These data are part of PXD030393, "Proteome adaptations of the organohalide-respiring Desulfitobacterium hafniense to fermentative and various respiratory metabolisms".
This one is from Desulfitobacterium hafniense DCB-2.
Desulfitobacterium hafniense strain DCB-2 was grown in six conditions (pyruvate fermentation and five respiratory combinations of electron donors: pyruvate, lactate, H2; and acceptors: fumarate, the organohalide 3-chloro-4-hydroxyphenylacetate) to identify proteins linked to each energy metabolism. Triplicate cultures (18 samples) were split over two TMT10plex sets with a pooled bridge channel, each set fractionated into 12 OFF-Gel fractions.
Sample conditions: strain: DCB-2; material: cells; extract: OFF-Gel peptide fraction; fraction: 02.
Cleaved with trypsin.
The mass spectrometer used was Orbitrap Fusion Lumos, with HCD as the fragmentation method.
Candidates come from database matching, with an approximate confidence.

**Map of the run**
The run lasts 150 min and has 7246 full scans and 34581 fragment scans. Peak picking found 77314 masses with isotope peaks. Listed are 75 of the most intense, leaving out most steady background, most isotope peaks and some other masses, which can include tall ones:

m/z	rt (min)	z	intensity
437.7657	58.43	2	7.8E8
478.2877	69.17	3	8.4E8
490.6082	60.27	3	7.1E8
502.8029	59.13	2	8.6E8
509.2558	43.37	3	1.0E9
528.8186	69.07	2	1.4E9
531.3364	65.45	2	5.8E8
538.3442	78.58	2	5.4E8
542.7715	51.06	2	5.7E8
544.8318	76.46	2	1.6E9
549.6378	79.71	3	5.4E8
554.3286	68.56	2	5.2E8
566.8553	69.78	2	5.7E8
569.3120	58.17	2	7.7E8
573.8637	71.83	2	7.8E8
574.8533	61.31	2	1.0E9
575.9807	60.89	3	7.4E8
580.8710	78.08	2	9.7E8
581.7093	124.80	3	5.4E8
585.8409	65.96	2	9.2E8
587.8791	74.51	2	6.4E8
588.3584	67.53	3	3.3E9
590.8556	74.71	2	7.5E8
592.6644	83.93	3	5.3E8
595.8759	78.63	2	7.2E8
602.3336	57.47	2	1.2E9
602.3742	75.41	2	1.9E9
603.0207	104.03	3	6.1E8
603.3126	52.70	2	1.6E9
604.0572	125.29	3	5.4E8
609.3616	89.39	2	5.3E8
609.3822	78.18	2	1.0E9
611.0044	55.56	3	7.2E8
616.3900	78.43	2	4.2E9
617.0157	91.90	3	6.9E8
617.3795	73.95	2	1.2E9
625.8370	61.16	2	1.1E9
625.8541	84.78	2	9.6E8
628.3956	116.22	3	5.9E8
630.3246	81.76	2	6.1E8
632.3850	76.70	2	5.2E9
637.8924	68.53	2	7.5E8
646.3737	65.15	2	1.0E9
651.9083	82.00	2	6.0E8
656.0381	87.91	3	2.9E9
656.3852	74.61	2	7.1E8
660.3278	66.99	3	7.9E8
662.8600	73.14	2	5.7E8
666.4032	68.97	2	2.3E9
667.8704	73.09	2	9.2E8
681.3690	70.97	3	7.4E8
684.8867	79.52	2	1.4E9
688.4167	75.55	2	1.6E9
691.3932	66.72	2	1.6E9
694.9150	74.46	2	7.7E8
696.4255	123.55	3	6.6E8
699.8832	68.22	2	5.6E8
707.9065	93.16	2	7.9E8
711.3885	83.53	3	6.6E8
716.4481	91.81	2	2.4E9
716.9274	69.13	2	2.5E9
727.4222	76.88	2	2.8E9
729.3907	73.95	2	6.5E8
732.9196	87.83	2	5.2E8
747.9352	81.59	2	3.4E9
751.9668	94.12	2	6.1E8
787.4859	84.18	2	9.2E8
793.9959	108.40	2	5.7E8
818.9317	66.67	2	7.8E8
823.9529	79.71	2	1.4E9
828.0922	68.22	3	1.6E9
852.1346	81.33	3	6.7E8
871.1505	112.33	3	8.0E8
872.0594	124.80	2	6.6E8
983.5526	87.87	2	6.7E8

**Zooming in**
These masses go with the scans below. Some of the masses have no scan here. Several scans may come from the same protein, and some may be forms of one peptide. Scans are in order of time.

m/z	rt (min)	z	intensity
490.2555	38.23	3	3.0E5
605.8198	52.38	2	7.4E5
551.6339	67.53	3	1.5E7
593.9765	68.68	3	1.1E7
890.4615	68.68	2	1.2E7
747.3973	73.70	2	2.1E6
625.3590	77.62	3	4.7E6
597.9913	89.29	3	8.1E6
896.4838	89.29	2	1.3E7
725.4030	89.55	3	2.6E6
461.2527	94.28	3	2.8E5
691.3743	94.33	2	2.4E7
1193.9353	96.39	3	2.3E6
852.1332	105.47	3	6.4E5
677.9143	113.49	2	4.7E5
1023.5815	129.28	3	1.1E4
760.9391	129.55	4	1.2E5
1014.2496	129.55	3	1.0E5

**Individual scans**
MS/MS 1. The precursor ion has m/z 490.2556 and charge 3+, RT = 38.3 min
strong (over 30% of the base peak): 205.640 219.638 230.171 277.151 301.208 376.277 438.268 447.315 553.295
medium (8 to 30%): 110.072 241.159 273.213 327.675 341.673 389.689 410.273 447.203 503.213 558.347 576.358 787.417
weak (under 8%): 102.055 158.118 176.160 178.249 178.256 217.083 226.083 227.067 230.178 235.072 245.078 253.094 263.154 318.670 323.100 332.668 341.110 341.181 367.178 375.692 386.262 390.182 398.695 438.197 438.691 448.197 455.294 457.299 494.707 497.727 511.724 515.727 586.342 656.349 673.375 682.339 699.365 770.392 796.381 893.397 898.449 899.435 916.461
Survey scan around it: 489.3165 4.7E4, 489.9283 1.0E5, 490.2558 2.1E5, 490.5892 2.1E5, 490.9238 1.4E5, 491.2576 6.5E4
Putative peptide: (tmt)-AHDENN(-nh3)EAK(tmt), 75%
From: Small ribosomal subunit protein uS17 (rpsQ, B8G1X5), if the peptide is right
Fragment annotation: 102.06 immonium E; 110.07 immonium H; 217.08 int. DE-CO; 219.64 b2²⁺; 227.07 int. N(-nh3)E; 230.17 tag ion; 245.08 int. DE; 253.09 int. HD; 273.21 a1; 277.15 b3²⁺; 301.21 b1; 323.10 int. ENN(-nh3)-H2O; 332.67 b4-H2O²⁺; 341.11 int. ENN(-nh3); 341.67 b4²⁺; 376.28 y1; 389.69 b5-H2O²⁺; 390.18 b5-NH3²⁺; 398.70 b5²⁺; 410.27 a2; 438.20 b6-H2O²⁺; 438.27 b2; 438.69 b6-NH3²⁺; 447.20 b6²⁺; 447.32 y2; 503.21 b7-NH3²⁺; 511.72 b7²⁺; 553.30 b3; 558.35 y3-H2O; 576.36 y3; 656.35 y4-NH3; 673.38 y4; 682.34 b4; 770.39 y5-NH3; 787.42 y5; 796.38 b5; 893.40 b6; 898.45 y6-H2O; 899.44 y6-NH3; 916.46 y6

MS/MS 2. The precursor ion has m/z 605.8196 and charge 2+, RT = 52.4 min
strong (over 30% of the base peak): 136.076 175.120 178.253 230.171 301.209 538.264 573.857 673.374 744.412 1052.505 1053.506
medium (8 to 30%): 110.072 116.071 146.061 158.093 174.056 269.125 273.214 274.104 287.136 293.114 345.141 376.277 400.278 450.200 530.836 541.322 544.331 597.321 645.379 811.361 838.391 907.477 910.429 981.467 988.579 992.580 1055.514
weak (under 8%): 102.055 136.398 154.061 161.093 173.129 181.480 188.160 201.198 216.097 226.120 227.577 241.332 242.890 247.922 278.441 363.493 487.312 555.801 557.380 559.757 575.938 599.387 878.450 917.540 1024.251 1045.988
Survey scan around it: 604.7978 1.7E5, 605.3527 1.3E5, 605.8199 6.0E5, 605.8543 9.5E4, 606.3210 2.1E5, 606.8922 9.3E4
Putative peptide: (tmt)-AVSGEAYER, 99%
From: Uncharacterized protein (Dhaf_0983, B8FYF6)
Fragment annotation: 102.06 immonium E; 136.08 immonium Y; 158.09 y1-NH3; 175.12 y1; 230.17 tag ion; 273.21 a1; 274.10 int. SGE; 287.14 y2-NH3; 301.21 b1; 345.14 int. SGEA; 400.28 b2; 450.20 y3-NH3; 487.31 b3; 538.26 y4; 544.33 b4; 645.38 a5; 673.37 b5; 744.41 b6; 811.36 y7; 907.48 b7; 910.43 y8

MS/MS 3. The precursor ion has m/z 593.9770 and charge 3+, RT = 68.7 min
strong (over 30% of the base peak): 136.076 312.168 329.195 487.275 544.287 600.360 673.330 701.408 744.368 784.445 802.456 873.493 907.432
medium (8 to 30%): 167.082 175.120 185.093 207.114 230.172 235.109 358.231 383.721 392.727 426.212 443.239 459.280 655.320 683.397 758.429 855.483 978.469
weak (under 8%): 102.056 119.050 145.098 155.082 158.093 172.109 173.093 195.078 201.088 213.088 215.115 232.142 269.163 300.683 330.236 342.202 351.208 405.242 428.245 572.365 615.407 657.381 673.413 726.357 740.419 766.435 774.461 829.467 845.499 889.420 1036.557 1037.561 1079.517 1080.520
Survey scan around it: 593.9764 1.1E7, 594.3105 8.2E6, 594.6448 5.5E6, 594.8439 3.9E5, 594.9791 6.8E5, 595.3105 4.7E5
Putative peptide: (tmt)-QELTTAYAETNPGR, 99%
From: Nitroreductase (Dhaf_0372, B8G1R6)
Fragment annotation: 102.06 immonium E; 136.08 immonium Y; 145.10 int. TA-CO; 155.08 int. PG; 158.09 y1-NH3; 173.09 int. TA; 175.12 y1; 201.09 int. AE; 207.11 int. AY-CO; 215.12 y2-NH3; 230.17 tag ion; 232.14 y2; 235.11 int. AY; 312.17 y3-NH3; 329.20 y3; 330.24 a1; 358.23 b1; 426.21 y4-NH3; 443.24 y4; 459.28 a2; 487.28 b2; 544.29 y5; 572.37 a3; 600.36 b3; 655.32 y6-H2O; 673.33 y6; 673.41 a4; 683.40 b4-H2O; 701.41 b4; 726.36 y7-H2O; 744.37 y7; 774.46 a5; 784.45 b5-H2O; 802.46 b5; 845.50 a6; 855.48 b6-H2O; 873.49 b6; 889.42 y8-H2O; 907.43 y8; 978.47 y9; 1036.56 b7; 1037.56 b7+i; 1079.52 y10; 1080.52 y10+i

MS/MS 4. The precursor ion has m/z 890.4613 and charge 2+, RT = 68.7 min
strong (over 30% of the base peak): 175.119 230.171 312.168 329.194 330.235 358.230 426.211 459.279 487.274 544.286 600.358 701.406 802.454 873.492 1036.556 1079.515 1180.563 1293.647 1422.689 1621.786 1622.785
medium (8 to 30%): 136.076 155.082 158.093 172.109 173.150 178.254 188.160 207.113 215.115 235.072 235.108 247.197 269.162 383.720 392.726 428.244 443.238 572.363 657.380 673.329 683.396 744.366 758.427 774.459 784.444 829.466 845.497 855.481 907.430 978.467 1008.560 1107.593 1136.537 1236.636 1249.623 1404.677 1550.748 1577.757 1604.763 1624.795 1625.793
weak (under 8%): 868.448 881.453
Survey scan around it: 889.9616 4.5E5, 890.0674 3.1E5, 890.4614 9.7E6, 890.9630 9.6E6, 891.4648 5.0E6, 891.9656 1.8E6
Same neutral mass as scan 3, in a different charge state and at about the same time. Shared peaks include scan 3's y3, y4, y5, y6, y7, y8, y9 and y10.
Putative peptide: (tmt)-QELTTAYAETNPGR, 99%
From: Nitroreductase (Dhaf_0372, B8G1R6)
Fragment annotation: 136.08 immonium Y; 155.08 int. PG; 158.09 y1-NH3; 175.12 y1; 207.11 int. AY-CO; 215.12 y2-NH3; 230.17 tag ion; 235.11 int. AY; 312.17 y3-NH3; 329.19 y3; 330.24 a1; 358.23 b1; 426.21 y4-NH3; 443.24 y4; 459.28 a2; 487.27 b2; 544.29 y5; 572.36 a3; 600.36 b3; 673.33 y6; 683.40 b4-H2O; 701.41 b4; 744.37 y7; 774.46 a5; 784.44 b5-H2O; 802.45 b5; 845.50 a6; 855.48 b6-H2O; 873.49 b6; 881.45 prec-H2O²⁺; 907.43 y8; 978.47 y9; 1008.56 a7; 1036.56 b7; 1079.52 y10; 1107.59 b8; 1180.56 y11; 1236.64 b9; 1293.65 y12; 1404.68 y13-H2O; 1422.69 y13

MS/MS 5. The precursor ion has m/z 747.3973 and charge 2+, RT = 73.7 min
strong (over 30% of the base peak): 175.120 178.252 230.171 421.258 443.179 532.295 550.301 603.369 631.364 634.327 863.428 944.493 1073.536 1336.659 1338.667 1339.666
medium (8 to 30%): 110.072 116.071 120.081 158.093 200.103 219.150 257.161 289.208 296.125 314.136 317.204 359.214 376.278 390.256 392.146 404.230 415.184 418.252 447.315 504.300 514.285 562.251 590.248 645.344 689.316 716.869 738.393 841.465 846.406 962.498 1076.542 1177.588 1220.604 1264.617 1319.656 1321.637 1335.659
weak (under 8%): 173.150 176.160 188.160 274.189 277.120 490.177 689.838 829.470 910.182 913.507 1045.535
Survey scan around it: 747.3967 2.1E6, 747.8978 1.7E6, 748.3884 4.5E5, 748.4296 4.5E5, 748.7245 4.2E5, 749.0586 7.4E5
Putative peptide: (tmt)-STNVPTDEFVR, 99%
From: Formamidopyrimidine-DNA glycosylase (Dhaf_1266, B8G1A8)
Fragment annotation: 120.08 immonium F; 158.09 y1-NH3; 175.12 y1; 230.17 tag ion; 257.16 y2-NH3; 274.19 y2; 277.12 int. EF; 289.21 a1; 296.13 int. PTD-H2O; 314.14 int. PTD; 317.20 b1; 390.26 a2; 392.15 int. DEF; 404.23 y3-NH3; 418.25 b2; 421.26 y3; 443.18 int. PTDE; 504.30 a3; 514.29 b3-H2O; 532.30 b3; 550.30 y4; 590.25 int. PTDEF; 603.37 a4; 631.36 b4; 689.32 int. PTDEFV; 738.39 prec-H2O²⁺; 829.47 b6; 846.41 y7-NH3; 863.43 y7; 944.49 b7; 962.50 y8; 1045.54 a8; 1073.54 b8; 1076.54 y9; 1177.59 y10; 1220.60 b9

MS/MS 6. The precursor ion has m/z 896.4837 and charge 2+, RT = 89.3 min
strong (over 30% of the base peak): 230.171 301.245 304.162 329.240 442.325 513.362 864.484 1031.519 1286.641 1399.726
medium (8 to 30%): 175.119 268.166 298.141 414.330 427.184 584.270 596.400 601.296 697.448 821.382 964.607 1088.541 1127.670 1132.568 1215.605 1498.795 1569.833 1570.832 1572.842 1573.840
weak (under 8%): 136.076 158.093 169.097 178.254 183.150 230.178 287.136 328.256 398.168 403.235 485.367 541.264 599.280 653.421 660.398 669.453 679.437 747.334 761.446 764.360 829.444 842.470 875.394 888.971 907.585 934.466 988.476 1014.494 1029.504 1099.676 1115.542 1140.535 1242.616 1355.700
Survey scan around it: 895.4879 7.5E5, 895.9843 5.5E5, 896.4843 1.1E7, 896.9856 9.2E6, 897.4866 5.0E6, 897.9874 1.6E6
Putative peptide: (tmt)-VLAM(ox)TPLGYPAEER, 99%
From: Nitroreductase (Dhaf_0372, B8G1R6)
Fragment annotation: 136.08 immonium Y; 158.09 y1-NH3; 169.10 int. PA; 175.12 y1; 230.17 tag ion; 268.17 int. PLG; 287.14 y2-NH3; 298.14 int. PAE; 301.25 a1; 304.16 y2; 329.24 b1; 414.33 a2; 427.18 int. PAEE; 442.33 b2; 485.37 a3; 513.36 b3; 584.27 y5-NH3; 596.40 b4-CH4SO; 601.30 y5; 660.40 b4; 697.45 b5-CH4SO; 747.33 y6-NH3; 761.45 b5; 764.36 y6; 821.38 y7; 864.48 prec-CH4SO²⁺; 907.59 b7-CH4SO; 934.47 y8; 964.61 b8-CH4SO; 1014.49 y9-NH3; 1031.52 y9; 1115.54 y10-NH3; 1127.67 b9-CH4SO; 1132.57 y10; 1215.61 y11-CH4SO; 1286.64 y12-CH4SO; 1399.73 y13-CH4SO

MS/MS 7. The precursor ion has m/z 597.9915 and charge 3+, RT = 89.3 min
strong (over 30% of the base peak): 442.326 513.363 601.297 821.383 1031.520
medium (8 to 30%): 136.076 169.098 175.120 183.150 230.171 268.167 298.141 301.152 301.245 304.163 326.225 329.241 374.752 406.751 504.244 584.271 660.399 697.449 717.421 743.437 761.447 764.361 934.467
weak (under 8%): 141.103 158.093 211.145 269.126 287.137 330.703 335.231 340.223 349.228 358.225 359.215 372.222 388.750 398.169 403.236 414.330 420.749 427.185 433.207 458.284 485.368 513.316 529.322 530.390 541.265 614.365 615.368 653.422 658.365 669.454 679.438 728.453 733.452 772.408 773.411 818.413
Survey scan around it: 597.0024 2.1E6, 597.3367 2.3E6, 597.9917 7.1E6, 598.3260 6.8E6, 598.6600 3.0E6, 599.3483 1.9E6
Same neutral mass as scan 6, in a different charge state and at about the same time. The peaks in common include that scan's b5, y1, y2, y5, y6, y7, y8 and y9.
Putative peptide: (tmt)-VLAM(ox)TPLGYPAEER, 99%
From: Nitroreductase (Dhaf_0372, B8G1R6)
Fragment annotation: 136.08 immonium Y; 141.10 int. PA-CO; 158.09 y1-NH3; 169.10 int. PA; 175.12 y1; 183.15 int. PL-CO; 211.15 int. PL; 230.17 tag ion; 268.17 int. PLG; 287.14 y2-NH3; 298.14 int. PAE; 301.15 y5²⁺; 301.25 a1; 304.16 y2; 329.24 b1; 414.33 a2; 427.19 int. PAEE; 433.21 y3; 442.33 b2; 485.37 a3; 504.24 y4; 513.36 b3; 584.27 y5-NH3; 601.30 y5; 660.40 b4; 697.45 b5-CH4SO; 733.45 a5; 743.44 b5-H2O; 761.45 b5; 764.36 y6; 821.38 y7; 934.47 y8; 1031.52 y9

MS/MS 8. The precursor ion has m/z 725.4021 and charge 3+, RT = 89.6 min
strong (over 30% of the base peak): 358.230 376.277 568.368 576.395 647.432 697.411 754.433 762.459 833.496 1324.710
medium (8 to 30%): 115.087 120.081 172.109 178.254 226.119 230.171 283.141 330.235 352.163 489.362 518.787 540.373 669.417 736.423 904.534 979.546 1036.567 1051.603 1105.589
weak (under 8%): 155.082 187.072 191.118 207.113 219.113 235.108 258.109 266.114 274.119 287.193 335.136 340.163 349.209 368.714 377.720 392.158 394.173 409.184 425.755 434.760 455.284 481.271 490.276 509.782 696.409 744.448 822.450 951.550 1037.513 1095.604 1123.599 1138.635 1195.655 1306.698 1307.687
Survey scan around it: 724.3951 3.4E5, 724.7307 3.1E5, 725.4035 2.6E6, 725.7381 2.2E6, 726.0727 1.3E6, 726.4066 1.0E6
Putative peptide: (tmt)-GAPLEGPQGSFAADASIK(tmt), 99%
From: Rhomboid family protein (Dhaf_2772, B8FX77)
Fragment annotation: 120.08 immonium F; 155.08 int. GP; 187.07 int. EG; 191.12 int. FA-CO; 207.11 int. SF-CO; 219.11 int. FA; 226.12 int. PQ; 230.17 tag ion; 235.11 int. SF; 258.11 int. AAD; 283.14 int. GPQ; 287.19 b1; 330.24 a2; 340.16 int. GPQG; 358.23 b2; 376.28 y1; 455.28 b3; 489.36 y2; 540.37 a4; 568.37 b4; 576.40 y3; 647.43 y4; 669.42 a5; 697.41 b5; 736.42 b6-H2O; 744.45 y5-H2O; 754.43 b6; 762.46 y5; 833.50 y6; 904.53 y7; 951.55 a8; 979.55 b8; 1036.57 b9; 1051.60 y8; 1095.60 a10; 1105.59 b10-H2O; 1123.60 b10; 1138.64 y9; 1195.66 y10; 1306.70 y11-NH3

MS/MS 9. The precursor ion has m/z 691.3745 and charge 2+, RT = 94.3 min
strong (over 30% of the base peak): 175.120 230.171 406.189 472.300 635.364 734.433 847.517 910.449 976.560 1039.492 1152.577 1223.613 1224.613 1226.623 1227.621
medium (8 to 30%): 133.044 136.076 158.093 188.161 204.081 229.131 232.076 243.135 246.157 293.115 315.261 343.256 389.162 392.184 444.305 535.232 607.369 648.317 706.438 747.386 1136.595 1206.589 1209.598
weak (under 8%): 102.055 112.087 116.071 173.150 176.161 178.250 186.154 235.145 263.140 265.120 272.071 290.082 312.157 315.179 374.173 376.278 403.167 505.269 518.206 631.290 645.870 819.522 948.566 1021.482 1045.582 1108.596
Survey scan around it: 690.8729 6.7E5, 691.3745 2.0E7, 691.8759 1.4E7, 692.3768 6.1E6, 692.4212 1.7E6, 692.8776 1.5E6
Putative peptide: (tmt)-LEYVLEC(cam)AR, 99%
From: Nitroreductase (Dhaf_0372, B8G1R6)
Fragment annotation: 102.06 immonium E; 112.09 immonium R-NH3; 133.04 immonium C(cam); 136.08 immonium Y; 158.09 y1-NH3; 175.12 y1; 204.08 int. C(cam)A-CO; 229.13 y2-NH3; 230.17 tag ion; 232.08 int. C(cam)A; 235.15 int. YV-CO; 243.14 int. LE; 246.16 y2; 263.14 int. YV; 265.12 int. EY-CO; 272.07 int. EC(cam)-H2O; 290.08 int. EC(cam); 293.12 int. EY; 315.26 a1; 343.26 b1; 374.17 int. EYV-H2O; 389.16 y3-NH3; 392.18 int. EYV; 403.17 int. LEC(cam); 406.19 y3; 444.31 a2; 472.30 b2; 505.27 int. EYVL; 518.21 y4-NH3; 535.23 y4; 607.37 a3; 631.29 y5-NH3; 635.36 b3; 648.32 y5; 706.44 a4; 734.43 b4; 747.39 y6; 819.52 a5; 847.52 b5; 910.45 y7; 948.57 a6; 976.56 b6; 1021.48 y8-H2O; 1039.49 y8; 1108.60 a7; 1136.60 b7

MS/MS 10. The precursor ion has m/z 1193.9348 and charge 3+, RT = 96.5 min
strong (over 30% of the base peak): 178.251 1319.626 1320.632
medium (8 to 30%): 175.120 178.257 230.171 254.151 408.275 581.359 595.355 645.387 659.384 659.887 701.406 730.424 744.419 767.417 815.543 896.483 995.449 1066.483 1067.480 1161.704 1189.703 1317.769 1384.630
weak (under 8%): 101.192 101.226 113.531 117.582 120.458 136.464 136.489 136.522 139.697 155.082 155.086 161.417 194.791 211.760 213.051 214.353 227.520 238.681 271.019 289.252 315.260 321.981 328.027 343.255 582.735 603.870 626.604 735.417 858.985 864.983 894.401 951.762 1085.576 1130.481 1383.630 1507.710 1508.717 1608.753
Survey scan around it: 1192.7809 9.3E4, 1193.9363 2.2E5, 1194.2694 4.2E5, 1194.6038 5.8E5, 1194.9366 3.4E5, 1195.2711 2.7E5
Putative peptide: unassigned

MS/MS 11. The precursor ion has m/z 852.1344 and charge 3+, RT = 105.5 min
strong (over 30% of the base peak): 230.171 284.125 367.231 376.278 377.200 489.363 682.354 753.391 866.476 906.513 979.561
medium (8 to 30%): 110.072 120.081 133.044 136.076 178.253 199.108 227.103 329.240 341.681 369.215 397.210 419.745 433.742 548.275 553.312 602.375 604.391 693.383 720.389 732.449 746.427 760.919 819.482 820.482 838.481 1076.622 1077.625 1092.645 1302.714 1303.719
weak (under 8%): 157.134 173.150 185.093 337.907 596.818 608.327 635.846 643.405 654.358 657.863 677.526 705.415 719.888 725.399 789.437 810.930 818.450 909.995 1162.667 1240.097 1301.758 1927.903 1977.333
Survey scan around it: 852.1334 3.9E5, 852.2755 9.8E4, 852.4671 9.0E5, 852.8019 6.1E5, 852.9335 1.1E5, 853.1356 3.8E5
Putative peptide: (tmt)-HWEAIILC(cam)PEGLSSQDLK(tmt), 99%
From: Rhomboid family protein (Dhaf_2772, B8FX77)
Fragment annotation: 110.07 immonium H; 133.04 immonium C(cam); 199.11 int. PE-CO; 227.10 int. PE; 230.17 tag ion; 284.13 int. PEG; 341.68 b3²⁺; 367.23 b1; 376.28 y1; 377.20 b4²⁺; 397.21 int. PEGL; 433.74 b5²⁺; 489.36 y2; 553.31 b2; 604.39 y3; 654.36 a3; 682.35 b3; 725.40 a4; 732.45 y4; 753.39 b4; 819.48 y5; 820.48 y5+i; 838.48 a5; 866.48 b5; 906.51 y6; 979.56 b6; 1076.62 y8; 1092.65 b7; 1302.71 y10; 1303.72 y10+i

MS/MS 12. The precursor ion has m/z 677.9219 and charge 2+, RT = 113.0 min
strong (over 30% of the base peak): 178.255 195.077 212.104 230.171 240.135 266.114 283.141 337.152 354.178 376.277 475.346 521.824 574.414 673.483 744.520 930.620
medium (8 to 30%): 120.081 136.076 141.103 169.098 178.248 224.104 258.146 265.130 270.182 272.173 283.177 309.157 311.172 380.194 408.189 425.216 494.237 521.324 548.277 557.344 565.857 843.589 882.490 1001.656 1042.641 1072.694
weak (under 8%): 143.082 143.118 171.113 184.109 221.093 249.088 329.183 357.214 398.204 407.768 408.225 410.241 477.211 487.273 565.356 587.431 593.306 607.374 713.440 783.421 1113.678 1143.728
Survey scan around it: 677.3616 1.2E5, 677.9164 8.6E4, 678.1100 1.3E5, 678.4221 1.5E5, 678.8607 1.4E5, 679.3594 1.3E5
Putative peptide: no confident match

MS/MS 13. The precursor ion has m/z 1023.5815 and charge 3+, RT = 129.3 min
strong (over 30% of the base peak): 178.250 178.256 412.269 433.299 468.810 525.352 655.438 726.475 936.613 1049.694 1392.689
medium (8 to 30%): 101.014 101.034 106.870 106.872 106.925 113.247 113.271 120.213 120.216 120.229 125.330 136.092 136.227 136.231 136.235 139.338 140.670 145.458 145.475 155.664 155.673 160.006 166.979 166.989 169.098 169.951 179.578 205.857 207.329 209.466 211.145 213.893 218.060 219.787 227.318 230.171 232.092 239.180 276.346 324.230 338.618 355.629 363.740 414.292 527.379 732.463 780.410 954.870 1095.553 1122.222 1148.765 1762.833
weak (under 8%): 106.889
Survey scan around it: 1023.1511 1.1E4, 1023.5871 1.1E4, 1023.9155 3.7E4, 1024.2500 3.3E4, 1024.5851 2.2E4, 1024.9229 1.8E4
Putative peptide: (tmt)-ALLQAPLIVVLC(cam)GVPAESEVW(diox)EGK(tmt), 40%
From: Nitroreductase (Dhaf_0372, B8G1R6), if the peptide is right
Fragment annotation: 230.17 tag ion; 324.23 int. PLI; 414.29 b2; 433.30 y2; 527.38 b3; 655.44 b4; 726.48 b5; 780.41 y4; 936.61 b7; 1049.69 b8; 1095.55 y7; 1148.77 b9; 1392.69 y10

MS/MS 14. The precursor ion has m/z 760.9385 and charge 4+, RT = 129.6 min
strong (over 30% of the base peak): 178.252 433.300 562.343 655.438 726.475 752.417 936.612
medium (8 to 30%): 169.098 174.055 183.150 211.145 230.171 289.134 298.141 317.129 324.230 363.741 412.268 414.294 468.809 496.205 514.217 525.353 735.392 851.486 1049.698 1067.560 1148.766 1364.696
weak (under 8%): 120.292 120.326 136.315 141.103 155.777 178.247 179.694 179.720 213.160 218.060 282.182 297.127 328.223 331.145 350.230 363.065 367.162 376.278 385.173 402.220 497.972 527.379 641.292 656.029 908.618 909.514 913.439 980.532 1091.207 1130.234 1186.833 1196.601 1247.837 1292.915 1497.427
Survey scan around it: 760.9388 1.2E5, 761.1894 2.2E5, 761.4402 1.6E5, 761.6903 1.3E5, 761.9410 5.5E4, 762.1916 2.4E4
Putative peptide: (tmt)-ALLQAPLIVVLC(cam)GVPAESEVW(kyn)EGK(tmt), 90%
From: Nitroreductase (Dhaf_0372, B8G1R6)
Fragment annotation: 141.10 int. AP-CO; 169.10 int. AP; 183.15 int. PL-CO; 211.15 int. PL; 213.16 int. IV; 218.06 int. C(cam)G; 230.17 tag ion; 282.18 int. APL; 298.14 int. PAE; 317.13 int. C(cam)GV; 324.23 int. PLI; 331.15 int. LC(cam)G; 376.28 y1; 385.17 int. PAES; 414.29 b2; 433.30 y2; 514.22 int. PAESE; 527.38 b3; 562.34 y3; 655.44 b4; 726.48 b5; 735.39 y4-NH3; 752.42 y4; 851.49 y5; 908.62 a7; 936.61 b7; 980.53 y6; 1049.70 b8; 1067.56 y7; 1148.77 b9; 1196.60 y8; 1247.84 b10; 1364.70 y10

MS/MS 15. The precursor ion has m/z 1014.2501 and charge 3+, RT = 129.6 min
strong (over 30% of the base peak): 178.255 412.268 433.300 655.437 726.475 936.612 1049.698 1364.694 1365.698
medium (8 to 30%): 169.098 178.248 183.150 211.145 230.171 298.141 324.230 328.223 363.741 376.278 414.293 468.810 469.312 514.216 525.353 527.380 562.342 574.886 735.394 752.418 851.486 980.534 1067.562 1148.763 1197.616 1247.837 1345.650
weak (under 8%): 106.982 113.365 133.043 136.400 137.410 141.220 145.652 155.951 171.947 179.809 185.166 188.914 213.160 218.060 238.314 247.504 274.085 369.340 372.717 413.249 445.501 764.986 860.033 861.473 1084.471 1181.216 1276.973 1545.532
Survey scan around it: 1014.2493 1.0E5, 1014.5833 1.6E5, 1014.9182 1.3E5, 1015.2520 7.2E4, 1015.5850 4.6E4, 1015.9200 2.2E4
The same neutral mass as scan 14, in a different charge state and at about the same time. Shared peaks include that scan's y1, y2, y3, y4, y5, y6, y7 and y10.
Putative peptide: (tmt)-ALLQAPLIVVLC(cam)GVPAESEVW(kyn)EGK(tmt), 90%
From: Nitroreductase (Dhaf_0372, B8G1R6)
Fragment annotation: 133.04 immonium C(cam); 169.10 int. AP; 183.15 int. PL-CO; 185.17 int. IV-CO; 211.15 int. PL; 213.16 int. IV; 218.06 int. C(cam)G; 230.17 tag ion; 298.14 int. PAE; 324.23 int. PLI; 376.28 y1; 414.29 b2; 433.30 y2; 514.22 int. PAESE; 527.38 b3; 562.34 y3; 655.44 b4; 726.48 b5; 735.39 y4-NH3; 752.42 y4; 851.49 y5; 936.61 b7; 980.53 y6; 1049.70 b8; 1067.56 y7; 1148.76 b9; 1247.84 b10; 1364.69 y10; 1365.70 y10+i

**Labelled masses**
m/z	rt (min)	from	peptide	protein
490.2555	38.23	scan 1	(tmt)-AHDENN(-nh3)EAK(tmt) (uncertain)	rpsQ, if the peptide is right
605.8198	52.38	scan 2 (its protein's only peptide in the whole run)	(tmt)-AVSGEAYER	Uncharacterized protein (B8FYF6) (rests on one peptide)
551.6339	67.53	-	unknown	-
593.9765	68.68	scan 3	(tmt)-QELTTAYAETNPGR	Nitroreductase (B8G1R6)
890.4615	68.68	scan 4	(tmt)-QELTTAYAETNPGR	Nitroreductase (B8G1R6)
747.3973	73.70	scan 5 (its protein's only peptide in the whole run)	(tmt)-STNVPTDEFVR	Formamidopyrimidine-DNA glycosylase (B8G1A8) (rests on one peptide)
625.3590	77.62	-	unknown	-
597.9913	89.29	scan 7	(tmt)-VLAM(ox)TPLGYPAEER	Nitroreductase (B8G1R6)
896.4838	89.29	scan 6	(tmt)-VLAM(ox)TPLGYPAEER	Nitroreductase (B8G1R6)
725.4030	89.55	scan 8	(tmt)-GAPLEGPQGSFAADASIK(tmt)	Rhomboid family protein (B8FX77)
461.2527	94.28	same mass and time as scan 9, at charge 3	(tmt)-LEYVLEC(cam)AR	Nitroreductase (B8G1R6)
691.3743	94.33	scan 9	(tmt)-LEYVLEC(cam)AR	Nitroreductase (B8G1R6)
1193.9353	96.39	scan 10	unknown	-
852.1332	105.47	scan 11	(tmt)-HWEAIILC(cam)PEGLSSQDLK(tmt)	Rhomboid family protein (B8FX77)
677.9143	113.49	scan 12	unknown	-
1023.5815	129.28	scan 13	(tmt)-ALLQAPLIVVLC(cam)GVPAESEVW(diox)EGK(tmt) (only a guess)	Nitroreductase (B8G1R6), if the peptide is right
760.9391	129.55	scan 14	(tmt)-ALLQAPLIVVLC(cam)GVPAESEVW(kyn)EGK(tmt)	Nitroreductase (B8G1R6)
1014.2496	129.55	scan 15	(tmt)-ALLQAPLIVVLC(cam)GVPAESEVW(kyn)EGK(tmt)	Nitroreductase (B8G1R6)

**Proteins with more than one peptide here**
- Scans 3, 4, 6, 7, 9, 14 and 15: 4 peptides of Nitroreductase (Dhaf_0372, B8G1R6). These scans cover residues 26-34, 57-70, 72-95 and 143-156 of its 178 residues. Scan 13 may belong here too.
- Scans 8 and 11: 2 peptides of Rhomboid family protein (Dhaf_2772, B8FX77). These scans cover residues 48-83 of its 327 residues.